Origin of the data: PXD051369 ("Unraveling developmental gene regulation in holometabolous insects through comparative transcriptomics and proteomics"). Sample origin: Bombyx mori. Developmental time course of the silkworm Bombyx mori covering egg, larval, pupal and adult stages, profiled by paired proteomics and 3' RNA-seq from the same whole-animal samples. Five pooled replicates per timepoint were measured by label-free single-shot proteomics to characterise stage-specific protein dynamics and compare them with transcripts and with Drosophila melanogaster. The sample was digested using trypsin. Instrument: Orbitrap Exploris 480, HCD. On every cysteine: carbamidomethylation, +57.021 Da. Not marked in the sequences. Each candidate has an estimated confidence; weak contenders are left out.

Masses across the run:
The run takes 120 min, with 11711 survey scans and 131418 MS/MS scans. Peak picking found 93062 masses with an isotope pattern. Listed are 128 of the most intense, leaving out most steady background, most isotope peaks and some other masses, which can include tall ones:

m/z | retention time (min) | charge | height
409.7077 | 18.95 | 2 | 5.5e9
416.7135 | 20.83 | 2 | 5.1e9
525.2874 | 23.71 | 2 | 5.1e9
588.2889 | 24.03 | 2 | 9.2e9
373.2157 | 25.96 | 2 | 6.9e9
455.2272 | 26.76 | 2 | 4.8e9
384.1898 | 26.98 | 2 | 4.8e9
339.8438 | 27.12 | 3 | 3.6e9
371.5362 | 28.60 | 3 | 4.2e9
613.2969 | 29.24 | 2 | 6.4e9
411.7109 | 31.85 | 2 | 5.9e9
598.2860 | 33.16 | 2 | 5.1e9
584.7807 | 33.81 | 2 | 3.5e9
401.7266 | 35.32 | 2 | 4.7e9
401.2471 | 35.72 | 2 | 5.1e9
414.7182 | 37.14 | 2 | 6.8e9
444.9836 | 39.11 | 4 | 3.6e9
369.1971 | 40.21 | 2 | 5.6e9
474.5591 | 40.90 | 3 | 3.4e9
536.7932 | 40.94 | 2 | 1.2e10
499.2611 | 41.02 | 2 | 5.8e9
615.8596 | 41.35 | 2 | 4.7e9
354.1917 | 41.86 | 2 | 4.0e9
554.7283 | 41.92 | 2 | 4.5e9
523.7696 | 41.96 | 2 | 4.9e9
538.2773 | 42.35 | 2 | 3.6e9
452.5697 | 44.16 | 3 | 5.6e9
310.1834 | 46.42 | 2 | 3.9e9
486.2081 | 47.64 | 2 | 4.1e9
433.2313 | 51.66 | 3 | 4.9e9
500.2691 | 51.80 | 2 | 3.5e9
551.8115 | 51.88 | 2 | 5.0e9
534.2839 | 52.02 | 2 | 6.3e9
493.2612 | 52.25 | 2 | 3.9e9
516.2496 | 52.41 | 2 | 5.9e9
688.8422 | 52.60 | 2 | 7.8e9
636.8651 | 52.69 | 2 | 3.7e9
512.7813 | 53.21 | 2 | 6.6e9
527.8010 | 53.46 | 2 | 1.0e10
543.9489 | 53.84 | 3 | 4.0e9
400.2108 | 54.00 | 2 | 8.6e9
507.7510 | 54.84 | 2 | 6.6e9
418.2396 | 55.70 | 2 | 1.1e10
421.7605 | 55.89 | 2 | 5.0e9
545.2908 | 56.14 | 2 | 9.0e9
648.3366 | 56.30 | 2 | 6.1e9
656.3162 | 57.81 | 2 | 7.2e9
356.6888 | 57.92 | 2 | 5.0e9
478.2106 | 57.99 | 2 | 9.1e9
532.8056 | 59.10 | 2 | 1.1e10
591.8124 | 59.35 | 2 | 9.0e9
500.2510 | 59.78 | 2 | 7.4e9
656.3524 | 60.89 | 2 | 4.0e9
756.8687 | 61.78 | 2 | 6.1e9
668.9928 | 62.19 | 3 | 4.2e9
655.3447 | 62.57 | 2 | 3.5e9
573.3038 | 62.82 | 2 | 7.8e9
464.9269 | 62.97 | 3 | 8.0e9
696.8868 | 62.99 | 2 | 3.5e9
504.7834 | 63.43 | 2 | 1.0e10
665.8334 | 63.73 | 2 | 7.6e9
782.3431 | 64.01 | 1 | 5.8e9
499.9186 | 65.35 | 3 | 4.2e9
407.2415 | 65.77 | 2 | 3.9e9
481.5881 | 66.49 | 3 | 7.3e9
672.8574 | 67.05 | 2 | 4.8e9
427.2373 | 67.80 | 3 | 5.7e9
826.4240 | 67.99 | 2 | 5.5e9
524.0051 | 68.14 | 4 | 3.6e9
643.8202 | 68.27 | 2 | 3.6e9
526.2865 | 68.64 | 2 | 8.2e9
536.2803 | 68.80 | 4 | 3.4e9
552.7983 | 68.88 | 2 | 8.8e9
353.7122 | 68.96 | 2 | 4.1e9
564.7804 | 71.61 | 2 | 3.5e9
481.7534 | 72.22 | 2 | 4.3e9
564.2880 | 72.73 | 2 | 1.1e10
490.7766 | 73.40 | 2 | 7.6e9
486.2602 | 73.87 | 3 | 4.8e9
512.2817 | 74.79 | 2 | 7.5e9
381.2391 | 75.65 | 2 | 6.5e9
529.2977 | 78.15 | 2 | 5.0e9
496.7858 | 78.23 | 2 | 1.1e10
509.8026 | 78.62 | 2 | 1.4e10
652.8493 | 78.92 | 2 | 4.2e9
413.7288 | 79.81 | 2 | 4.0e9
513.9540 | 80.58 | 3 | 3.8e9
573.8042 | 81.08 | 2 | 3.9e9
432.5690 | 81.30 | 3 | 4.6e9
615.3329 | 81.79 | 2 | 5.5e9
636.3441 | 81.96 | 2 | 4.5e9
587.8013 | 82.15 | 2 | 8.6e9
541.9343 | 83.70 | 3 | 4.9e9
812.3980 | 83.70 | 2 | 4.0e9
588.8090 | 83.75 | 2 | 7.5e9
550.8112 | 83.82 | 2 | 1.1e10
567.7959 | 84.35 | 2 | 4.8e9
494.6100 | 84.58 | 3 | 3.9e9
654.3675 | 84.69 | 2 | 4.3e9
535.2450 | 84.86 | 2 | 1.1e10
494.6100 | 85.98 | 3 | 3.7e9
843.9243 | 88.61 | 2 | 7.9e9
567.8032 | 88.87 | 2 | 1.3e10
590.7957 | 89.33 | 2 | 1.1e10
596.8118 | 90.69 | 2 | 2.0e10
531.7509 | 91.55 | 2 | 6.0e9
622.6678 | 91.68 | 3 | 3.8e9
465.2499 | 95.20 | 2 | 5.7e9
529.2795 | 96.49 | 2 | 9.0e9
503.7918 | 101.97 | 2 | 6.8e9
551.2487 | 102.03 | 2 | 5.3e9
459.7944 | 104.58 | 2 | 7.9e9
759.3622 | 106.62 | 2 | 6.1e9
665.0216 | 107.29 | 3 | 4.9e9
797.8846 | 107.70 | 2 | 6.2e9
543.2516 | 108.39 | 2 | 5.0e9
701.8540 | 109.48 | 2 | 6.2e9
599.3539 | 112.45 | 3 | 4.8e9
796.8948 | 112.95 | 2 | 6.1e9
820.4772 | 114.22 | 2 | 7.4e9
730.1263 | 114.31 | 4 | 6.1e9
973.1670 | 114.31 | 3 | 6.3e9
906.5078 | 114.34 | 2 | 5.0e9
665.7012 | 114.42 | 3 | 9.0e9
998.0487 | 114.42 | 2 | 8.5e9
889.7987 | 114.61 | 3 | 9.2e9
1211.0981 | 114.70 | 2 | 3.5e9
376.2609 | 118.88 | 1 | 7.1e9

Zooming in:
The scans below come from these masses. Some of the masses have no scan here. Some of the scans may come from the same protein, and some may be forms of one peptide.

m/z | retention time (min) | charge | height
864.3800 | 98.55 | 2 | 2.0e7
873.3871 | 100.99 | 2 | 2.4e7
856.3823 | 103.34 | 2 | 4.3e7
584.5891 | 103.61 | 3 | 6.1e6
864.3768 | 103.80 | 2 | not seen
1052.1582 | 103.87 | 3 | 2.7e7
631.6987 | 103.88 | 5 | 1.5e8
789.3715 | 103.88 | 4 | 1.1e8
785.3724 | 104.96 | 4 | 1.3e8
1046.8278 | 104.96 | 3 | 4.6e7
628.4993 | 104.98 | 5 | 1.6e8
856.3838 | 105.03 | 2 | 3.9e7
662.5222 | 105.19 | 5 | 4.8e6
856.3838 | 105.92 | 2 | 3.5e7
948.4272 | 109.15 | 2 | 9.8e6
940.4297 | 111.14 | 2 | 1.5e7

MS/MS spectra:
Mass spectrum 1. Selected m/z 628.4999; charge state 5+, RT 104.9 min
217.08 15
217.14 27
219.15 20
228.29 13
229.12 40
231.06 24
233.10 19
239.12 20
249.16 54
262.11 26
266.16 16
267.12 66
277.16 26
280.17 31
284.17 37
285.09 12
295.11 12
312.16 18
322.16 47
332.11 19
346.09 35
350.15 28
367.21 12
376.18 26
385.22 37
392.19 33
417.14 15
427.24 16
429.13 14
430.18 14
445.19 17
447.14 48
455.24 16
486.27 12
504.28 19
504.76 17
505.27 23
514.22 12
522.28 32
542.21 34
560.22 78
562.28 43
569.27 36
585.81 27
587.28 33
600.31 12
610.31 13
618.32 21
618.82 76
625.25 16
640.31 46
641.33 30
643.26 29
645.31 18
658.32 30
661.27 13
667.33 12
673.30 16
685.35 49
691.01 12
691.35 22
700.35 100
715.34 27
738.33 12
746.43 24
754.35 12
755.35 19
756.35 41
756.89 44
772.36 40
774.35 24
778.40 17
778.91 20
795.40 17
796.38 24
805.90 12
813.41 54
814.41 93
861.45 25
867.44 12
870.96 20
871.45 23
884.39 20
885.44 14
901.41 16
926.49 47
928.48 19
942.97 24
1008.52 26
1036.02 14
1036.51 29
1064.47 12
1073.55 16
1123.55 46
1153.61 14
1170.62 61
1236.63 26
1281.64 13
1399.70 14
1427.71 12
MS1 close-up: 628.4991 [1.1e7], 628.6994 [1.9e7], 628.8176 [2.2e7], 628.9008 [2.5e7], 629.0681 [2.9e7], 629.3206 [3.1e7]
Fragment matches:
y5+++ 229.12
y2-H2O+ 266.16
y2+ 284.17
b3-H2O+ 312.16
int TDD 332.11
int DDD 346.09
y3-H2O+ 367.21
y3+ 385.22
int WDD 417.14
b4+ 445.19
int TDDD 447.14
y7-NH3++ 455.24
int QPFL 486.27
y4-H2O+ 504.28
y4+ 522.28
b5-H2O+ 542.21
b5+ 560.22
y9++ 585.81
y10-NH3++ 641.33
a6+ 645.31
y5-H2O+ 667.33
b6+ 673.30
y5+ 685.35
y16+++ 691.01
y16+++ iso1 691.35
b7-H2O+ 756.35
b7+ 774.35
y12++ 778.40
y6-H2O+ 795.40
y6-NH3+ 796.38
y6+ 813.41
y14++ 885.44
y7+ 926.49
y15++ 942.97
y16++ 1036.02
y16++ iso1 1036.51
y8+ 1073.55
y9+ 1170.62
y10-NH3+ 1281.64
y11+ 1427.71
Sequences that fit:
- ITDDDLTMYWDDVKEQPFLQYHTHK	99%
Probably mixed in: EPVFNANIDLYLDFDKNKNDK [z=4] - y3+ 376.18, b5+ 587.28, y5+ 618.32, b6+ 658.32, b7+ 772.36, y7+ 861.45, y8+ 1008.52, y9+ 1123.55, y10+ 1236.63, y11+ 1399.70

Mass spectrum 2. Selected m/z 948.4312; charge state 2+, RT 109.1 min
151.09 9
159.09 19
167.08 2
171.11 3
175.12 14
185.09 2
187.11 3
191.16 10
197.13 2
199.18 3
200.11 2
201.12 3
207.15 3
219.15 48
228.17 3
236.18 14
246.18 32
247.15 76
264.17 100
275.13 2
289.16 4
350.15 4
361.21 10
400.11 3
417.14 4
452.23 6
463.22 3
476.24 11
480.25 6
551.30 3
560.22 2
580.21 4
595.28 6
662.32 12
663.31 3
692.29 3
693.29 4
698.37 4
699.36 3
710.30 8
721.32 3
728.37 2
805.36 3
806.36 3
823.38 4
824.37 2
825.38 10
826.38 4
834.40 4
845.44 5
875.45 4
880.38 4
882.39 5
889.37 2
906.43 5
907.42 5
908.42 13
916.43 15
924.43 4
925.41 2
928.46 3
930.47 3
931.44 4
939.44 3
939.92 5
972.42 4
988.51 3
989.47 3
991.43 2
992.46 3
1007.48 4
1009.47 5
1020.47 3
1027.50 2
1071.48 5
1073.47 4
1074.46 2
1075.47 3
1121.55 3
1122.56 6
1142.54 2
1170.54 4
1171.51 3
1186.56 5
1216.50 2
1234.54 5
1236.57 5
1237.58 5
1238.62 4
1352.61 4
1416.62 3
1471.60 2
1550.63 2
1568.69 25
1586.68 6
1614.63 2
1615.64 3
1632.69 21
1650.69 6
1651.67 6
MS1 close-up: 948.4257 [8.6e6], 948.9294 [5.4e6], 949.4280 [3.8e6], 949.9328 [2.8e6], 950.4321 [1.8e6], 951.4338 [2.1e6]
Fragment matches: no assignments
Sequences that fit: unidentified

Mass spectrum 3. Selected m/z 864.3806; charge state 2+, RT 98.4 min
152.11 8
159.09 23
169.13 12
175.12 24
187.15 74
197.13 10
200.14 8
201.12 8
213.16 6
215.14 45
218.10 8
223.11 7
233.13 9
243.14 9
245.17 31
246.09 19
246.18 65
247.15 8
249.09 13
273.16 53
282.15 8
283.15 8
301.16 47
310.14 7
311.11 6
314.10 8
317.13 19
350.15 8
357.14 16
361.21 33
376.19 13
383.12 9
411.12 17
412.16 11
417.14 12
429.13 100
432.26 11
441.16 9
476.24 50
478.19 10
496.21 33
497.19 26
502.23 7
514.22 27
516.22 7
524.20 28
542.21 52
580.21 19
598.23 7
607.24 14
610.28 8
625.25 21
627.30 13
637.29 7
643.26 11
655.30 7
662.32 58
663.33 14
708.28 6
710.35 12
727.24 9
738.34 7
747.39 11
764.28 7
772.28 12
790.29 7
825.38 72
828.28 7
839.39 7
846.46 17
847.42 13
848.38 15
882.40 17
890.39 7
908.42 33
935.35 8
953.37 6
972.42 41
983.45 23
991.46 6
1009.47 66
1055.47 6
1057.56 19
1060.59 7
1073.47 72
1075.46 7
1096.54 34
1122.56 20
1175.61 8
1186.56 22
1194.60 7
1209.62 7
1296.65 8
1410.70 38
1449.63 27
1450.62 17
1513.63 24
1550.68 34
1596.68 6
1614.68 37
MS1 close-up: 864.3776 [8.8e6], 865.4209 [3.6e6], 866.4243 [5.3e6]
Fragment matches:
imm. W 159.09
a2+ 187.15
b2-H2O+ 197.13
b2+ 215.14
y2+ 246.18
int TD(-h2o)D 314.10
y3+ 361.21
int TM(ox)Y 412.16
int WDD 417.14
int TD(-h2o)DD 429.13
int D(-h2o)DDL 441.16
y4+ 476.24
a5+ 514.22
int WDDV 516.22
b5-H2O+ 524.20
b5+ 542.21
int YWDD 580.21
a6+ 627.30
b6-H2O+ 637.29
b6+ 655.30
y5+ 662.32
b7-H2O+ 738.34
y6+ 825.38
b8-CH4SO+ 839.39
y7-CH4SO+ 908.42
y7+ 972.42
y8-CH4SO+ 1009.47
y8+ 1073.47
y9-CH4SO+ 1122.56
y9+ 1186.56
y12-CH4SO+ 1449.63
y12+ 1513.63
y13-CH4SO+ 1550.68
y13-H2O+ 1596.68
y13+ 1614.68
Sequences that fit:
- ITD(-h2o)DDLTM(ox)YWDDVK	30%
- ITDD(-h2o)DLTM(ox)YWDDVK	30%
- ITDDD(-h2o)LTM(ox)YWDDVK	30%
Too few site-determining ions to place the modification firmly.

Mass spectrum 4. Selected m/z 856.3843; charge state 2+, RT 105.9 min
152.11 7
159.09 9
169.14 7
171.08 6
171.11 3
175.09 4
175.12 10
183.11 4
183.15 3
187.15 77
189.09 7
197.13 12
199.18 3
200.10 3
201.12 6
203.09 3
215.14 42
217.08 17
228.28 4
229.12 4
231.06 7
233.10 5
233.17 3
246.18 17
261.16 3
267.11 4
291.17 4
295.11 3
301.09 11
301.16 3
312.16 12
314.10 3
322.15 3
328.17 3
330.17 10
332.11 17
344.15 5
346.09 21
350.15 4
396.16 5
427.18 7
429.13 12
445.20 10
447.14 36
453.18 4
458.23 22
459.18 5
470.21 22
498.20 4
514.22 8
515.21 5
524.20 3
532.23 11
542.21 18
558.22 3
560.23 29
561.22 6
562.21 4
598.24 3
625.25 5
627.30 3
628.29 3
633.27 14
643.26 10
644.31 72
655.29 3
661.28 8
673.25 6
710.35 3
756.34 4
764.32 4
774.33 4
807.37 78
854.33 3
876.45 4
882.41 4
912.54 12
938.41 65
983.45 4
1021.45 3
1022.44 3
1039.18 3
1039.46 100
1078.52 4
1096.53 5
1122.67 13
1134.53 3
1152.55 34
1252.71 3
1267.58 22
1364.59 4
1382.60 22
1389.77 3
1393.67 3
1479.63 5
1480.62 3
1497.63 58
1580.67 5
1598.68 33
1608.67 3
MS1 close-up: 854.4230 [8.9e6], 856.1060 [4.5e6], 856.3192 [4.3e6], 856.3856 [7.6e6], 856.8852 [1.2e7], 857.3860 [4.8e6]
Fragment matches:
imm. W 159.09
a2+ 187.15
int TD-CO 189.09
b2-H2O+ 197.13
int DL-CO 201.12
b2+ 215.14
int TD 217.08
int DL 229.12
int DD 231.06
int TM 233.10
y2+ 246.18
int MY 295.11
b3-H2O+ 312.16
int TDD-H2O 314.10
b3+ 330.17
int TDD 332.11
int DDL 344.15
int DDD 346.09
int YW 350.15
int TMY 396.16
b4-H2O+ 427.18
b4+ 445.20
int TDDD 447.14
y4+ 458.23
int DDDL 459.18
int WD(-h2o)DV 498.20
a5+ 532.23
b5-H2O+ 542.21
b5+ 560.23
y5+ 644.31
b7-H2O+ 756.34
y6+ 807.37
y7+ 938.41
y8-H2O+ 1021.45
y8-NH3+ 1022.44
y8+ 1039.46
y9-H2O+ 1134.53
y9+ 1152.55
y10+ 1267.58
y11-H2O+ 1364.59
y11+ 1382.60
y12+ 1497.63
y13-H2O+ 1580.67
y13+ 1598.68
Sequences that fit:
- ITDDDLTMYWD(-h2o)DVK	45%
- ITDDDLTMYWDD(-h2o)VK	45%
Too few site-determining ions to place the modification firmly.

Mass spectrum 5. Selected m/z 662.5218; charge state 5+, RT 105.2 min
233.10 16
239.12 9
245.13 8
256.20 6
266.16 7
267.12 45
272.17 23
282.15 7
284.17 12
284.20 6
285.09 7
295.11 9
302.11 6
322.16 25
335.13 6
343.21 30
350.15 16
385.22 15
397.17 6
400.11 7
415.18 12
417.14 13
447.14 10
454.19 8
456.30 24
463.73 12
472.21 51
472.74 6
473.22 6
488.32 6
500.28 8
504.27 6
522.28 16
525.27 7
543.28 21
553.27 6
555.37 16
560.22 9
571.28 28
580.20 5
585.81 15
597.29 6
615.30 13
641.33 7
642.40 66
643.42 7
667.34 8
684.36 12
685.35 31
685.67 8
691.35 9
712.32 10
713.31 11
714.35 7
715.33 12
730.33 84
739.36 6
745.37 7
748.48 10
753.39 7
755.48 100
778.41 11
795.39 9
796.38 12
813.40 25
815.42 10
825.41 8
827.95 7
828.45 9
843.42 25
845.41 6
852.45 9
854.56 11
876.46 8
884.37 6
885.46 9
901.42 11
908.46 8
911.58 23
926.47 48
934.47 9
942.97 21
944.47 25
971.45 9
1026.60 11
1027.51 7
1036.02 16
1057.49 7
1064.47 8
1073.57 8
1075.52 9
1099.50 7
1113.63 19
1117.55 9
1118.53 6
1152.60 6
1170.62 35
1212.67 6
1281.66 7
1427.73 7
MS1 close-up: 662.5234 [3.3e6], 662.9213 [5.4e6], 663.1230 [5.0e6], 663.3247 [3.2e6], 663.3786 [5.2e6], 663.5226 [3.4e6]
Against scan 1, the neutral mass is about 170.11 Da heavier. Shared peaks include that scan's y8+, y9+, y9++, y11+, y12++, y14++, y15++ and y16++. Moved by the same mass: scan 1's b4+ to 615.30 (b5+ here), b5+ to 730.33 (b6+ here), b6+ to 843.42 (b7+ here), b7+ to 944.47 (b8+ here).
Fragment matches:
int TM 233.10
int HT 239.12
int PF 245.13
a2+ 256.20
int MY-CO 267.12
y2+ 284.17
b2+ 284.20
int MY 295.11
int YW-CO 322.16
int YW 350.15
y3+ 385.22
int WDD 417.14
int TDDD 447.14
b8-H2O++ 463.73
b8++ 472.74
b4+ 500.28
y4-H2O+ 504.27
y4+ 522.28
y9++ 585.81
b5-H2O+ 597.29
b5+ 615.30
y10-NH3++ 641.33
y5-H2O+ 667.34
y5+ 685.35
b6-H2O+ 712.32
b6-NH3+ 713.31
y11++ 714.35
b6+ 730.33
y17+++ 745.37
y12++ 778.41
y6-H2O+ 795.39
y6-NH3+ 796.38
y6+ 813.40
a7+ 815.42
b7-H2O+ 825.41
y13++ 827.95
y13++ iso1 828.45
b7+ 843.42
y14-H2O++ 876.46
y14++ 885.46
y7-H2O+ 908.46
y7+ 926.47
y15-NH3++ 934.47
y15++ 942.97
b8+ 944.47
y16-NH3++ 1027.51
y16++ 1036.02
b9-H2O+ 1057.49
y8+ 1073.57
b9+ 1075.52
y17++ 1117.55
b18++ 1118.53
y9-H2O+ 1152.60
y9+ 1170.62
y10-NH3+ 1281.66
y11+ 1427.73
Sequences that fit:
- (ac)-KITDDDLTMYWDDVKEQPFLQYHTHK	85%

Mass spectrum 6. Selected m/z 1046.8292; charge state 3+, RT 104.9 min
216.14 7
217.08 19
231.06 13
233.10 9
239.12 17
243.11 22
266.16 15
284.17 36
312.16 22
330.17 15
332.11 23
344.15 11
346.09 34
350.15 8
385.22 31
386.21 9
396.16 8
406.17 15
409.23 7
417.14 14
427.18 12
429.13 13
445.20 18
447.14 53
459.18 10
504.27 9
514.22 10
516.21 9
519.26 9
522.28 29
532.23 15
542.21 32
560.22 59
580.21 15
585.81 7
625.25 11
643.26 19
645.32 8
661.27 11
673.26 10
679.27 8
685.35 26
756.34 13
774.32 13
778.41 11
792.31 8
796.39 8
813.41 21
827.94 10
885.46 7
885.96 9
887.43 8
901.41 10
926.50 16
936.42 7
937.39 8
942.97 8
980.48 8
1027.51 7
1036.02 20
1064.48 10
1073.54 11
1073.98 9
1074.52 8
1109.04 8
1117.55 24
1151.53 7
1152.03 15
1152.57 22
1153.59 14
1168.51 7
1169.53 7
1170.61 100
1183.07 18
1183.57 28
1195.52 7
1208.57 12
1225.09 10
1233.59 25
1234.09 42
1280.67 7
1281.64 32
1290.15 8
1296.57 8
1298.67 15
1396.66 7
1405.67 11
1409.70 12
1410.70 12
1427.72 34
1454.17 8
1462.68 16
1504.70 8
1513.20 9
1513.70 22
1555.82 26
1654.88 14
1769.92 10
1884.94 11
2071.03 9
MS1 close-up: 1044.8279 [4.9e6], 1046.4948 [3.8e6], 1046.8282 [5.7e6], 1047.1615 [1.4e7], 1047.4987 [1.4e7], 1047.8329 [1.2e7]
The same neutral mass as scan 1, in a different charge state and at about the same time. Recurring here: scan 1's y7+, y9+, y9++, y11+, y12++, y14++, y15++ and y16++.
Fragment matches:
int TD 217.08
int DD 231.06
int TM 233.10
int HT 239.12
y2-H2O+ 266.16
y2+ 284.17
b3-H2O+ 312.16
b3+ 330.17
int TDD 332.11
int DDL 344.15
int DDD 346.09
int YW 350.15
y3+ 385.22
int TMY 396.16
int WDD 417.14
b4-H2O+ 427.18
b4+ 445.20
int TDDD 447.14
int DDDL 459.18
y4-H2O+ 504.27
int WDDV 516.21
y4+ 522.28
a5+ 532.23
b5-H2O+ 542.21
b5+ 560.22
int YWDD 580.21
y9++ 585.81
y5+ 685.35
b7-H2O+ 756.34
y12++ 778.41
y6-NH3+ 796.39
y6+ 813.41
y13++ 827.94
y14++ 885.46
y14++ iso1 885.96
y7+ 926.50
y15++ 942.97
y16-NH3++ 1027.51
y16++ 1036.02
y17-NH3++ 1109.04
y17++ 1117.55
y9-NH3+ 1153.59
y9+ 1170.61
y18++ 1183.07
y18++ iso1 1183.57
y19-NH3++ 1225.09
y19++ 1233.59
y19++ iso1 1234.09
y10-H2O+ 1280.67
y10-NH3+ 1281.64
y20++ 1290.15
y10+ 1298.67
y22-NH3++ 1396.66
y11-H2O+ 1409.70
y11-NH3+ 1410.70
y11+ 1427.72
y23-NH3++ 1454.17
y23++ 1462.68
y24-NH3++ 1504.70
y24++ 1513.20
y24++ iso1 1513.70
y12+ 1555.82
y13+ 1654.88
y14+ 1769.92
y15+ 1884.94
y16+ 2071.03
Sequences that fit:
- ITDDDLTMYWDDVKEQPFLQYHTHK	99%

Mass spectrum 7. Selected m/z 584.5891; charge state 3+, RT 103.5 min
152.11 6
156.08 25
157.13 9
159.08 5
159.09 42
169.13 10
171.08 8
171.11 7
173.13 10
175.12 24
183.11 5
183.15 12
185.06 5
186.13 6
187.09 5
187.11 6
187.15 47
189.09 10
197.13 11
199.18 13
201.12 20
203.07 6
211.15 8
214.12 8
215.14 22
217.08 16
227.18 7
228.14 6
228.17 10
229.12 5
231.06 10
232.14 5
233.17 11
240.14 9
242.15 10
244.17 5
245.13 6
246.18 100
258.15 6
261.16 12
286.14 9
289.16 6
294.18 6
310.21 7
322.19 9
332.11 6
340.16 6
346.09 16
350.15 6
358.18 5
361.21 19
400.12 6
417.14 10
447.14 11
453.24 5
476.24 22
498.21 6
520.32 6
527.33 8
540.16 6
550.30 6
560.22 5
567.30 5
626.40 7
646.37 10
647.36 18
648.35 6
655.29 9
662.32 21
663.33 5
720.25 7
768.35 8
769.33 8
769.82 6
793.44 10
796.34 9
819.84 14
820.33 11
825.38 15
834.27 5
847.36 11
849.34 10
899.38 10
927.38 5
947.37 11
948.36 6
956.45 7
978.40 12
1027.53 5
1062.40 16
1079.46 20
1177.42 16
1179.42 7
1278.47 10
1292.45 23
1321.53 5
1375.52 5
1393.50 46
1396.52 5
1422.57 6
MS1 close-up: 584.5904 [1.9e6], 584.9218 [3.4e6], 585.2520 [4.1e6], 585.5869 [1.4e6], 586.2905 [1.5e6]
Fragment matches: no assignments
Sequences that fit: none found

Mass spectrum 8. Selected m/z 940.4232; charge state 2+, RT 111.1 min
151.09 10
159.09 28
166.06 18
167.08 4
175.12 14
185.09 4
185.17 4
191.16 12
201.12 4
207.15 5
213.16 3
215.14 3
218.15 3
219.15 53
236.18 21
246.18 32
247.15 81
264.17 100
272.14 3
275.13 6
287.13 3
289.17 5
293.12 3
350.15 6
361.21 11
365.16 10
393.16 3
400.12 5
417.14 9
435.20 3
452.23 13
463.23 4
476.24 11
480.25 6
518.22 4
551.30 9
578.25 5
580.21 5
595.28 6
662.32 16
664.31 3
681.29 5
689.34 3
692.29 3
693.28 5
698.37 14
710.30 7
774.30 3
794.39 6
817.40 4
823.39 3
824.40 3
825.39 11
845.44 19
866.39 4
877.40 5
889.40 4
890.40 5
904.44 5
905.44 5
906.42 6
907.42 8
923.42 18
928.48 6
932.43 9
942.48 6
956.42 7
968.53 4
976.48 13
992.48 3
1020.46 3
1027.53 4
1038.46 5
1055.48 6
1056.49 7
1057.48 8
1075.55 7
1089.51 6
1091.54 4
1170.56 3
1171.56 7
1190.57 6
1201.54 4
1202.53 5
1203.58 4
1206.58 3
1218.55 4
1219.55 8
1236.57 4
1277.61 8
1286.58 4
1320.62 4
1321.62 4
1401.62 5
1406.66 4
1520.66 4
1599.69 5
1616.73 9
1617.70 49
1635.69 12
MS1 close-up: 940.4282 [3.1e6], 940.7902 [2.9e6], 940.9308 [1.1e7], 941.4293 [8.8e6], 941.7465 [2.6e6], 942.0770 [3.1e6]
Fragment matches:
imm. W 159.09
y2+ 246.18
y3+ 361.21
int WDD 417.14
b4-NH3+ 463.23
y4+ 476.24
b4+ 480.25
b5-NH3+ 578.25
b5+ 595.28
y5+ 662.32
b6-H2O+ 692.29
b6-NH3+ 693.28
b6+ 710.30
b7+ 823.39
b7+ iso1 824.40
y6+ 825.39
b8-H2O+ 906.42
b8-NH3+ 907.42
y7+ 956.42
b9-NH3+ 1038.46
b9+ 1055.48
b9+ iso1 1056.49
y8+ 1057.48
y9+ 1170.56
b10-NH3+ 1201.54
b10+ 1218.55
Sequences that fit:
- KITDDDLTMYWDDVK + a sodium ion in place of a proton (+21.982 Da) (site open)	90%

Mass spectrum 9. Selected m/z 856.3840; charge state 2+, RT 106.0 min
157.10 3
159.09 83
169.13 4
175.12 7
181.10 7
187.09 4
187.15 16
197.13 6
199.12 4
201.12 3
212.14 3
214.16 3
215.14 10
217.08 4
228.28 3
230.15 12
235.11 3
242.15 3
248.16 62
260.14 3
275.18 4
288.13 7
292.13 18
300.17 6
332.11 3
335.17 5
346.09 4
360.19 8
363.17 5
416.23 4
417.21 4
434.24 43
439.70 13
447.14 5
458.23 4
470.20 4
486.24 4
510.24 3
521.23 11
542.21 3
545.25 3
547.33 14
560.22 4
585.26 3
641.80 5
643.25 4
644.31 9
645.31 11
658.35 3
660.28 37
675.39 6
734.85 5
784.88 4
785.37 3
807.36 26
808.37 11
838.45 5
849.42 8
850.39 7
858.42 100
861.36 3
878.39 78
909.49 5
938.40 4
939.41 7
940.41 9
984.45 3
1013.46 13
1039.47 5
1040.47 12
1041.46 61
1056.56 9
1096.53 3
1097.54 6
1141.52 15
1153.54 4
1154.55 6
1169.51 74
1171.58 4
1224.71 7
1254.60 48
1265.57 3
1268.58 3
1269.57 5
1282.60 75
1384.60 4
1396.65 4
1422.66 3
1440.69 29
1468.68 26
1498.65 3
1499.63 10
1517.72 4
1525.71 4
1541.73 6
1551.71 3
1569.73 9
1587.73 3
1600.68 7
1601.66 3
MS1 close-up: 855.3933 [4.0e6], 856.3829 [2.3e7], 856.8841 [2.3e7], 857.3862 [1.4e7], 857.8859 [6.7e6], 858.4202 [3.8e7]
Fragment matches: no assignments
Sequences that fit: unknown

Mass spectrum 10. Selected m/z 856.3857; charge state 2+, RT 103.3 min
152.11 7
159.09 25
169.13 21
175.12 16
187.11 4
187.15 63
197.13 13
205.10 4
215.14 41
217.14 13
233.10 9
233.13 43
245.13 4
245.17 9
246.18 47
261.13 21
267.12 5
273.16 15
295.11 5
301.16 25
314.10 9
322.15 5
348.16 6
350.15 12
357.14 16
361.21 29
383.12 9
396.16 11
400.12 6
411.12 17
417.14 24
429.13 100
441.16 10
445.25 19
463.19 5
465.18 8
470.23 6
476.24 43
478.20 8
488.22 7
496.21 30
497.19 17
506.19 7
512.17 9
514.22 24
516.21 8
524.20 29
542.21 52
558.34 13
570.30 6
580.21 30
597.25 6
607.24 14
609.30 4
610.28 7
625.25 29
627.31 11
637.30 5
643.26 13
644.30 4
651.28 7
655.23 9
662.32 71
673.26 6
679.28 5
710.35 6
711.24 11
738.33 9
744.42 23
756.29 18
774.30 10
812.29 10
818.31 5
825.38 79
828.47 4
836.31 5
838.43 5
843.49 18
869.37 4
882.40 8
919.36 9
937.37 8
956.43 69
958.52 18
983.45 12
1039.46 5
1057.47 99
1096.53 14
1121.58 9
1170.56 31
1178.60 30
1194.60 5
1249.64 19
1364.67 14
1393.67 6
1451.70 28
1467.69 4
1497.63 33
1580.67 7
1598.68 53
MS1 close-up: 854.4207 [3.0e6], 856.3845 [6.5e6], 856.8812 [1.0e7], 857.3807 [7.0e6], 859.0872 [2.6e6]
Fragment matches:
imm. W 159.09
a2+ 187.15
b2-H2O+ 197.13
int TM-CO 205.10
b2+ 215.14
int TM 233.10
y2+ 246.18
int MY-CO 267.12
int MY 295.11
int TD(-h2o)D 314.10
int YW 350.15
y3+ 361.21
int TMY 396.16
int WDD 417.14
int TD(-h2o)DD 429.13
int D(-h2o)DDL 441.16
int YWD 465.18
y4+ 476.24
a5+ 514.22
int WDDV 516.21
b5-H2O+ 524.20
b5+ 542.21
int YWDD 580.21
y5-H2O+ 644.30
y5+ 662.32
b7-H2O+ 738.33
y6+ 825.38
y7+ 956.43
y8-H2O+ 1039.46
y8+ 1057.47
y9+ 1170.56
y12+ 1497.63
y13-H2O+ 1580.67
y13+ 1598.68
Sequences that fit:
- ITD(-h2o)DDLTMYWDDVK	30%
- ITDD(-h2o)DLTMYWDDVK	30%
- ITDDD(-h2o)LTMYWDDVK	30%
Too few site-determining ions to place the modification firmly.

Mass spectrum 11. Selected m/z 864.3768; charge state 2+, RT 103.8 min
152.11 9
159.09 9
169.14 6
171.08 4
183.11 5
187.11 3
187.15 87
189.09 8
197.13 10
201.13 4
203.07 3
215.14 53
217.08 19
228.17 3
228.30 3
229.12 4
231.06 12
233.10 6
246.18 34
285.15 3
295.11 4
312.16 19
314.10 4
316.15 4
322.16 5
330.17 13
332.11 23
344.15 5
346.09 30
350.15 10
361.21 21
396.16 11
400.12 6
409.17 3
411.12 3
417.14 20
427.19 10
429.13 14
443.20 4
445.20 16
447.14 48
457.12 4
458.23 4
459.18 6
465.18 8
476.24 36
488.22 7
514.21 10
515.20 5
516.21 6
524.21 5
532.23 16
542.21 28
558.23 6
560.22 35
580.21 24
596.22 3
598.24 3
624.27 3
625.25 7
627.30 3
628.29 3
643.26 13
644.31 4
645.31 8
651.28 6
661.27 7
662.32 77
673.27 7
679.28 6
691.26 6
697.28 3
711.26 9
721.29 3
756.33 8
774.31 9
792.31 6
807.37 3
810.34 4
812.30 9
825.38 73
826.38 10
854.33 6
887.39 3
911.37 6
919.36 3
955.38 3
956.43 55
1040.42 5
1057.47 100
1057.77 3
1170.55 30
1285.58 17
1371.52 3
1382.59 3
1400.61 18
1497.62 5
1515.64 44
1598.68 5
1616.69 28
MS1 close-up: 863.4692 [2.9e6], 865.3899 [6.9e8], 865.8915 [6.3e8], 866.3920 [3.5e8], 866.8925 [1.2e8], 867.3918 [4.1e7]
Fragment matches: no assignments
Sequences that fit: not identified

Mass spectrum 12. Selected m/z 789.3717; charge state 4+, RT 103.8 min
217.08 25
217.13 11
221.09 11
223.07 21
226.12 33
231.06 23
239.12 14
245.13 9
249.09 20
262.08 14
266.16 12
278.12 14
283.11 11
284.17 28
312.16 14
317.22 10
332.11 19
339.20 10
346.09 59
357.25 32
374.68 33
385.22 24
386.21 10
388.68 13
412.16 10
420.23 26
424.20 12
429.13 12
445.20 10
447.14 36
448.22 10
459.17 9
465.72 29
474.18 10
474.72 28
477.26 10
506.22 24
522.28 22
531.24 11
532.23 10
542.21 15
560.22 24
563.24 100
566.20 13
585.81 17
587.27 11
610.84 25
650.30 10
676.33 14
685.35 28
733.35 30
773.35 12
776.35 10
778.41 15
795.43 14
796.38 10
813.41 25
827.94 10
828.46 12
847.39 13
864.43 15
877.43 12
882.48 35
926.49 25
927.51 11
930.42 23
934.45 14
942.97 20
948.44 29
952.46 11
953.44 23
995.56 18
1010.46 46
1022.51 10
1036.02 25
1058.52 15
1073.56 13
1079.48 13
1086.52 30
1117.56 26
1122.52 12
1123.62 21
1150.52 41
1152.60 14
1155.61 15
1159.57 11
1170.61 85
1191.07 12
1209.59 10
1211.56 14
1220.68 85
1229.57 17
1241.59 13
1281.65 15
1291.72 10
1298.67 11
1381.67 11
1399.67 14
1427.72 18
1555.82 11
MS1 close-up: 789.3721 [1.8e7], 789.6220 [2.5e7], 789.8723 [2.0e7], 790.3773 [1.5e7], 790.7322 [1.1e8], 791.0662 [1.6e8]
Relative to scan 6, the neutral mass is about 15.99 Da heavier. Recurring here: that scan's y10+, y11+, y12+, y12++, y13++, y15++, y16++ and y17++. Shifted by that mass, divided by the ion's charge: scan 6's y18++ to 1191.07, y19++ to 1241.59.
Fragment matches:
y2-H2O+ 266.16
y2+ 284.17
b3-H2O+ 312.16
int DDD 346.09
y3+ 385.22
int TM(ox)Y 412.16
b4+ 445.20
int TDDD 447.14
int DDDL 459.17
y4+ 522.28
a5+ 532.23
b5-H2O+ 542.21
b5+ 560.22
y9++ 585.81
y5+ 685.35
y12++ 778.41
y6-NH3+ 796.38
y6+ 813.41
y13++ 827.94
y7+ 926.49
y15-NH3++ 934.45
y15++ 942.97
y16++ 1036.02
y8+ 1073.56
y17++ 1117.56
y9-H2O+ 1152.60
y9+ 1170.61
y18++ 1191.07
y19-CH4SO++ 1209.59
y19++ 1241.59
y10-NH3+ 1281.65
y10+ 1298.67
y11+ 1427.72
y12+ 1555.82
Sequences that fit:
- ITDDDLTM(ox)YWDDVKEQPFLQYHTHK	99%

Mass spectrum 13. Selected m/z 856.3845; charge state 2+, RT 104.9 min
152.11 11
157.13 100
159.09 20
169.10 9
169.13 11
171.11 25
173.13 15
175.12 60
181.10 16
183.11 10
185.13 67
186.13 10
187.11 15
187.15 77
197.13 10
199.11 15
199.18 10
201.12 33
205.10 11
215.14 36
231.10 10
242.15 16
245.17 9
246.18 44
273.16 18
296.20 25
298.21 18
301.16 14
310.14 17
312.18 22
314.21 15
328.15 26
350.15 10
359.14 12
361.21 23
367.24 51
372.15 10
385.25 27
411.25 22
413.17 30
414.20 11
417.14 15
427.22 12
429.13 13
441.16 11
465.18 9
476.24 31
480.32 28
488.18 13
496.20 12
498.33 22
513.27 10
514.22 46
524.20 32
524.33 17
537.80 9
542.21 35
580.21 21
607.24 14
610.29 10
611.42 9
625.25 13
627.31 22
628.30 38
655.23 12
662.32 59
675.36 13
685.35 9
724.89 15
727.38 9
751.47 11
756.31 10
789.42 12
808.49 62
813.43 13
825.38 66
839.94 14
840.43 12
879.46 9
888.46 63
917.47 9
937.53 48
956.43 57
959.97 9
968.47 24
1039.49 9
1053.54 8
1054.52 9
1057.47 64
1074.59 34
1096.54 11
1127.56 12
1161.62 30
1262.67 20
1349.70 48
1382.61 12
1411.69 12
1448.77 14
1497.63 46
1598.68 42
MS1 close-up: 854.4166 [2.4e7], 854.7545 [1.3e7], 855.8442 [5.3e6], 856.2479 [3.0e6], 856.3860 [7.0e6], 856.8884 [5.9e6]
Fragment matches:
imm. W 159.09
a2+ 187.15
b2-H2O+ 197.13
b2+ 215.14
y2+ 246.18
y3+ 361.21
int WDD 417.14
int TDD(-h2o)D 429.13
int DD(-h2o)DL 441.16
int YWD 465.18
y4+ 476.24
a5+ 514.22
b5-H2O+ 524.20
b5+ 542.21
int YWDD 580.21
y5+ 662.32
y6+ 825.38
y7+ 956.43
y8+ 1057.47
y11+ 1382.61
y12+ 1497.63
y13+ 1598.68
Sequences that fit:
- ITDD(-h2o)DLTMYWDDVK	40%
- ITDDD(-h2o)LTMYWDDVK	40%
- ITD(-h2o)DDLTMYWDDVK	5%
Too few site-determining ions to place the modification firmly.

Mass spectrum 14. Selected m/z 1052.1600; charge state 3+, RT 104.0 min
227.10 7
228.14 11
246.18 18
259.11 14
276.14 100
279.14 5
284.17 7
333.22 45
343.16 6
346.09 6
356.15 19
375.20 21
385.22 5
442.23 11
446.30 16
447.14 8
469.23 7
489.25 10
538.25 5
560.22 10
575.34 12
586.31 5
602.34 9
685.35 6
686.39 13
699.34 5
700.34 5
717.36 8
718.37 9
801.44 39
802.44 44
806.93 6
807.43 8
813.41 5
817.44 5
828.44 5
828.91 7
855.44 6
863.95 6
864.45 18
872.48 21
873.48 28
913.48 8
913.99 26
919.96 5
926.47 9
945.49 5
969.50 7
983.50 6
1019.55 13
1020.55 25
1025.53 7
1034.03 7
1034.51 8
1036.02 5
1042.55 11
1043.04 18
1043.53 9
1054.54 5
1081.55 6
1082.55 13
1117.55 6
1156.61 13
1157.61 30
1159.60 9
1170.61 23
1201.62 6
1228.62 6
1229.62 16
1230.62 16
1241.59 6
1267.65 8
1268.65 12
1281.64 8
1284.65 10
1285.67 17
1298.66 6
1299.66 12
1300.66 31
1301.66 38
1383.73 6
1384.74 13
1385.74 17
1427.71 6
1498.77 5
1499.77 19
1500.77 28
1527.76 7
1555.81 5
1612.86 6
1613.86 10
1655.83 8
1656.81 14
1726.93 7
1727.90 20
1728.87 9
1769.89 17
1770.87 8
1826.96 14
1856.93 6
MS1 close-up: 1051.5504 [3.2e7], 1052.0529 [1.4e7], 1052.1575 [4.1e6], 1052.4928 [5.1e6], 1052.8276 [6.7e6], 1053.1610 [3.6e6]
The same neutral mass as scan 12, at another charge and at about the same time. Shared peaks include scan 12's y7+, y9+, y10+, y11+, y12+, y16++, y17++ and y19++.
Fragment matches:
y2+ 284.17
y3+ 385.22
b5+ 560.22
y5+ 685.35
y6+ 813.41
y7+ 926.47
y16++ 1036.02
y17++ 1117.55
y9+ 1170.61
y19++ 1241.59
y10-NH3+ 1281.64
y10+ 1298.66
y11+ 1427.71
y12+ 1555.81
y14+ 1769.89
Sequences that fit:
- ITDDDLTM(ox)YWDDVKEQPFLQYHTHK	90%

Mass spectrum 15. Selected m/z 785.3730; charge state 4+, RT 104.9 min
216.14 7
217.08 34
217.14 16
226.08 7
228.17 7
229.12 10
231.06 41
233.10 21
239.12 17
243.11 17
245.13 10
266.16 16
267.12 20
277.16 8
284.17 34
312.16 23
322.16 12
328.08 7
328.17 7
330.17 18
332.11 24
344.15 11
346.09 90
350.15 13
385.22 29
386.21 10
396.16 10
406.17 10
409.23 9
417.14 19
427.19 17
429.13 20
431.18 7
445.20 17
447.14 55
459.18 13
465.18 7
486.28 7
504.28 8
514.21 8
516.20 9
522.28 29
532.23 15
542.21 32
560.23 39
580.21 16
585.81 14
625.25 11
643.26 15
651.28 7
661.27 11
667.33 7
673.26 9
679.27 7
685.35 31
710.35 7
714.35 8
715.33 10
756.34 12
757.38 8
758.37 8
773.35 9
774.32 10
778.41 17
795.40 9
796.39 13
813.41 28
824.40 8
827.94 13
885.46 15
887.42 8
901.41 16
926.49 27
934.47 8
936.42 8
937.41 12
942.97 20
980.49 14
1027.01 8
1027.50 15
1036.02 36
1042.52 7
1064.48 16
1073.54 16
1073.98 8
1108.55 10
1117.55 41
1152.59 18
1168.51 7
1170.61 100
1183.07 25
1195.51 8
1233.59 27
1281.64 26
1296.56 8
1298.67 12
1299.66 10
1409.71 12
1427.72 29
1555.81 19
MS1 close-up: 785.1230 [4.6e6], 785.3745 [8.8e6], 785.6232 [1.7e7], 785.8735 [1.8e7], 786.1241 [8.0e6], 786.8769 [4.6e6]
Same neutral mass as scan 1, at another charge and at about the same time. Recurring here: that scan's y7+, y9+, y9++, y11+, y12++, y14++, y15++ and y16++.
Fragment matches:
int TD 217.08
int PF-CO 217.14
int VK 228.17
y5+++ 229.12
int DD 231.06
int TM 233.10
int HT 239.12
int PF 245.13
y2-H2O+ 266.16
y2+ 284.17
b3-H2O+ 312.16
int YW-CO 322.16
b3+ 330.17
int TDD 332.11
int DDL 344.15
int DDD 346.09
int YW 350.15
y3+ 385.22
int TMY 396.16
int WDD 417.14
b4-H2O+ 427.19
b4+ 445.20
int TDDD 447.14
int DDDL 459.18
int YWD 465.18
int QPFL 486.28
y4-H2O+ 504.28
y4+ 522.28
a5+ 532.23
b5-H2O+ 542.21
b5+ 560.23
int YWDD 580.21
y9++ 585.81
y5-H2O+ 667.33
y5+ 685.35
y11++ 714.35
b7-H2O+ 756.34
y12++ 778.41
y6-H2O+ 795.40
y6-NH3+ 796.39
y6+ 813.41
y13++ 827.94
y14++ 885.46
y7+ 926.49
y15-NH3++ 934.47
y15++ 942.97
y16-H2O++ 1027.01
y16-NH3++ 1027.50
y16++ 1036.02
y17-H2O++ 1108.55
y17++ 1117.55
y9-H2O+ 1152.59
y9+ 1170.61
y18++ 1183.07
y19++ 1233.59
y10-NH3+ 1281.64
y10+ 1298.67
y11-H2O+ 1409.71
y11+ 1427.72
y12+ 1555.81
Sequences that fit:
- ITDDDLTMYWDDVKEQPFLQYHTHK	99%

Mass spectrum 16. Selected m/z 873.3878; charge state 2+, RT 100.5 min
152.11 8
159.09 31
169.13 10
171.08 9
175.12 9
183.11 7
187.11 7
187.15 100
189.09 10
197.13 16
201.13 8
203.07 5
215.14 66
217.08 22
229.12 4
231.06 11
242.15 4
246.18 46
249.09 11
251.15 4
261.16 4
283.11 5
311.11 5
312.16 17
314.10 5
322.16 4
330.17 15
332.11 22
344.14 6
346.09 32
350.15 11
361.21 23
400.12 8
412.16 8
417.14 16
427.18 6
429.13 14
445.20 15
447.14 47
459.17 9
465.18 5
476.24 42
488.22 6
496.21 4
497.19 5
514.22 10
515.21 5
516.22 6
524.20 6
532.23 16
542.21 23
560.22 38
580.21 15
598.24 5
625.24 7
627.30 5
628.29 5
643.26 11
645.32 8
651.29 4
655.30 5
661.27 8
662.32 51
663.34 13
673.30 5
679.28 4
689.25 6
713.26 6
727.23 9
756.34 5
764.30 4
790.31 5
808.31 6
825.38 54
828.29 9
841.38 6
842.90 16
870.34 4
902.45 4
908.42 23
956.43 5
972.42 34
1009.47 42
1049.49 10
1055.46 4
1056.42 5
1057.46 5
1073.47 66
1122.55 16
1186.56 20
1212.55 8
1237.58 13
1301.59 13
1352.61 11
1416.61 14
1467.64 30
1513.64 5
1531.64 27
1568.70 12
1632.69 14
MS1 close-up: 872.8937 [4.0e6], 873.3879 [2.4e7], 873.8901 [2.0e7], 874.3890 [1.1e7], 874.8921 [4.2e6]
Relative to scan 15, this peptide measures about 1392.70 Da lighter. Recurring here: scan 15's b3+, b4+ and b5+.
Fragment matches:
imm. W 159.09
a2+ 187.15
int TD-CO 189.09
b2-H2O+ 197.13
int DL-CO 201.13
int DD-CO 203.07
b2+ 215.14
int TD 217.08
int DL 229.12
int DD 231.06
y2+ 246.18
int TM(ox) 249.09
int M(ox)Y-CO 283.11
int M(ox)Y 311.11
b3-H2O+ 312.16
int TDD-H2O 314.10
int YW-CO 322.16
b3+ 330.17
int TDD 332.11
int DDL 344.14
int DDD 346.09
int YW 350.15
y3+ 361.21
int TM(ox)Y 412.16
b4-H2O+ 427.18
b4+ 445.20
int TDDD 447.14
int DDDL 459.17
int YWD 465.18
y4+ 476.24
int M(ox)YW 497.19
a5+ 532.23
b5-H2O+ 542.21
b5+ 560.22
int YWDD 580.21
a6+ 645.32
y10++ 651.29
b6-H2O+ 655.30
y5+ 662.32
b6+ 673.30
y6+ 825.38
precursor-CH4SO++ 841.38
y7-CH4SO+ 908.42
y7+ 972.42
y8-CH4SO+ 1009.47
y8-H2O+ 1055.46
y8+ 1073.47
y9-CH4SO+ 1122.55
y9+ 1186.56
y10-CH4SO+ 1237.58
y10+ 1301.59
y11-CH4SO+ 1352.61
y11+ 1416.61
y12-CH4SO+ 1467.64
y12-H2O+ 1513.64
y12+ 1531.64
y13+ 1632.69
Sequences that fit:
- ITDDDLTM(ox)YWDDVK	99%

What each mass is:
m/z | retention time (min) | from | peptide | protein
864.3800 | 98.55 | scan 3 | ITD(-h2o)DDLTM(ox)YWDDVK (site uncertain) | VG
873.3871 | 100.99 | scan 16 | ITDDDLTM(ox)YWDDVK | VG
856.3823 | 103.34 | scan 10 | ITD(-h2o)DDLTMYWDDVK (site uncertain) | VG
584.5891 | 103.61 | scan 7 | no label | -
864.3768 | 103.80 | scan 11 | no label | -
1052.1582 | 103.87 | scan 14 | ITDDDLTM(ox)YWDDVKEQPFLQYHTHK | VG
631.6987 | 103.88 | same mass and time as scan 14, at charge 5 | ITDDDLTM(ox)YWDDVKEQPFLQYHTHK | VG
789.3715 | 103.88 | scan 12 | ITDDDLTM(ox)YWDDVKEQPFLQYHTHK | VG
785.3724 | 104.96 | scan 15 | ITDDDLTMYWDDVKEQPFLQYHTHK | VG
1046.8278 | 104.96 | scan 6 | ITDDDLTMYWDDVKEQPFLQYHTHK | VG
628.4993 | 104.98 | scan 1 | ITDDDLTMYWDDVKEQPFLQYHTHK | VG
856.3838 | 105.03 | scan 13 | ITDD(-h2o)DLTMYWDDVK (site uncertain) | VG
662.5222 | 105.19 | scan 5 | (ac)-KITDDDLTMYWDDVKEQPFLQYHTHK | VG
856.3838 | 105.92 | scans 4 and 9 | ITDDDLTMYWD(-h2o)DVK (site uncertain) | VG
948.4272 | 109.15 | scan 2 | no label | -
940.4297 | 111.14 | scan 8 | KITDDDLTMYWDDVK with a sodium ion in place of a proton (+21.982 Da); the site is not settled | VG

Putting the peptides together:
- Scans 1, 3, 4, 5, 6, 8, 10, 12, 13, 14, 15 and 16: 4 peptides of Vitellogenin (VG, Q27309). These scans cover residues 1540-1565 of its 1782 residues.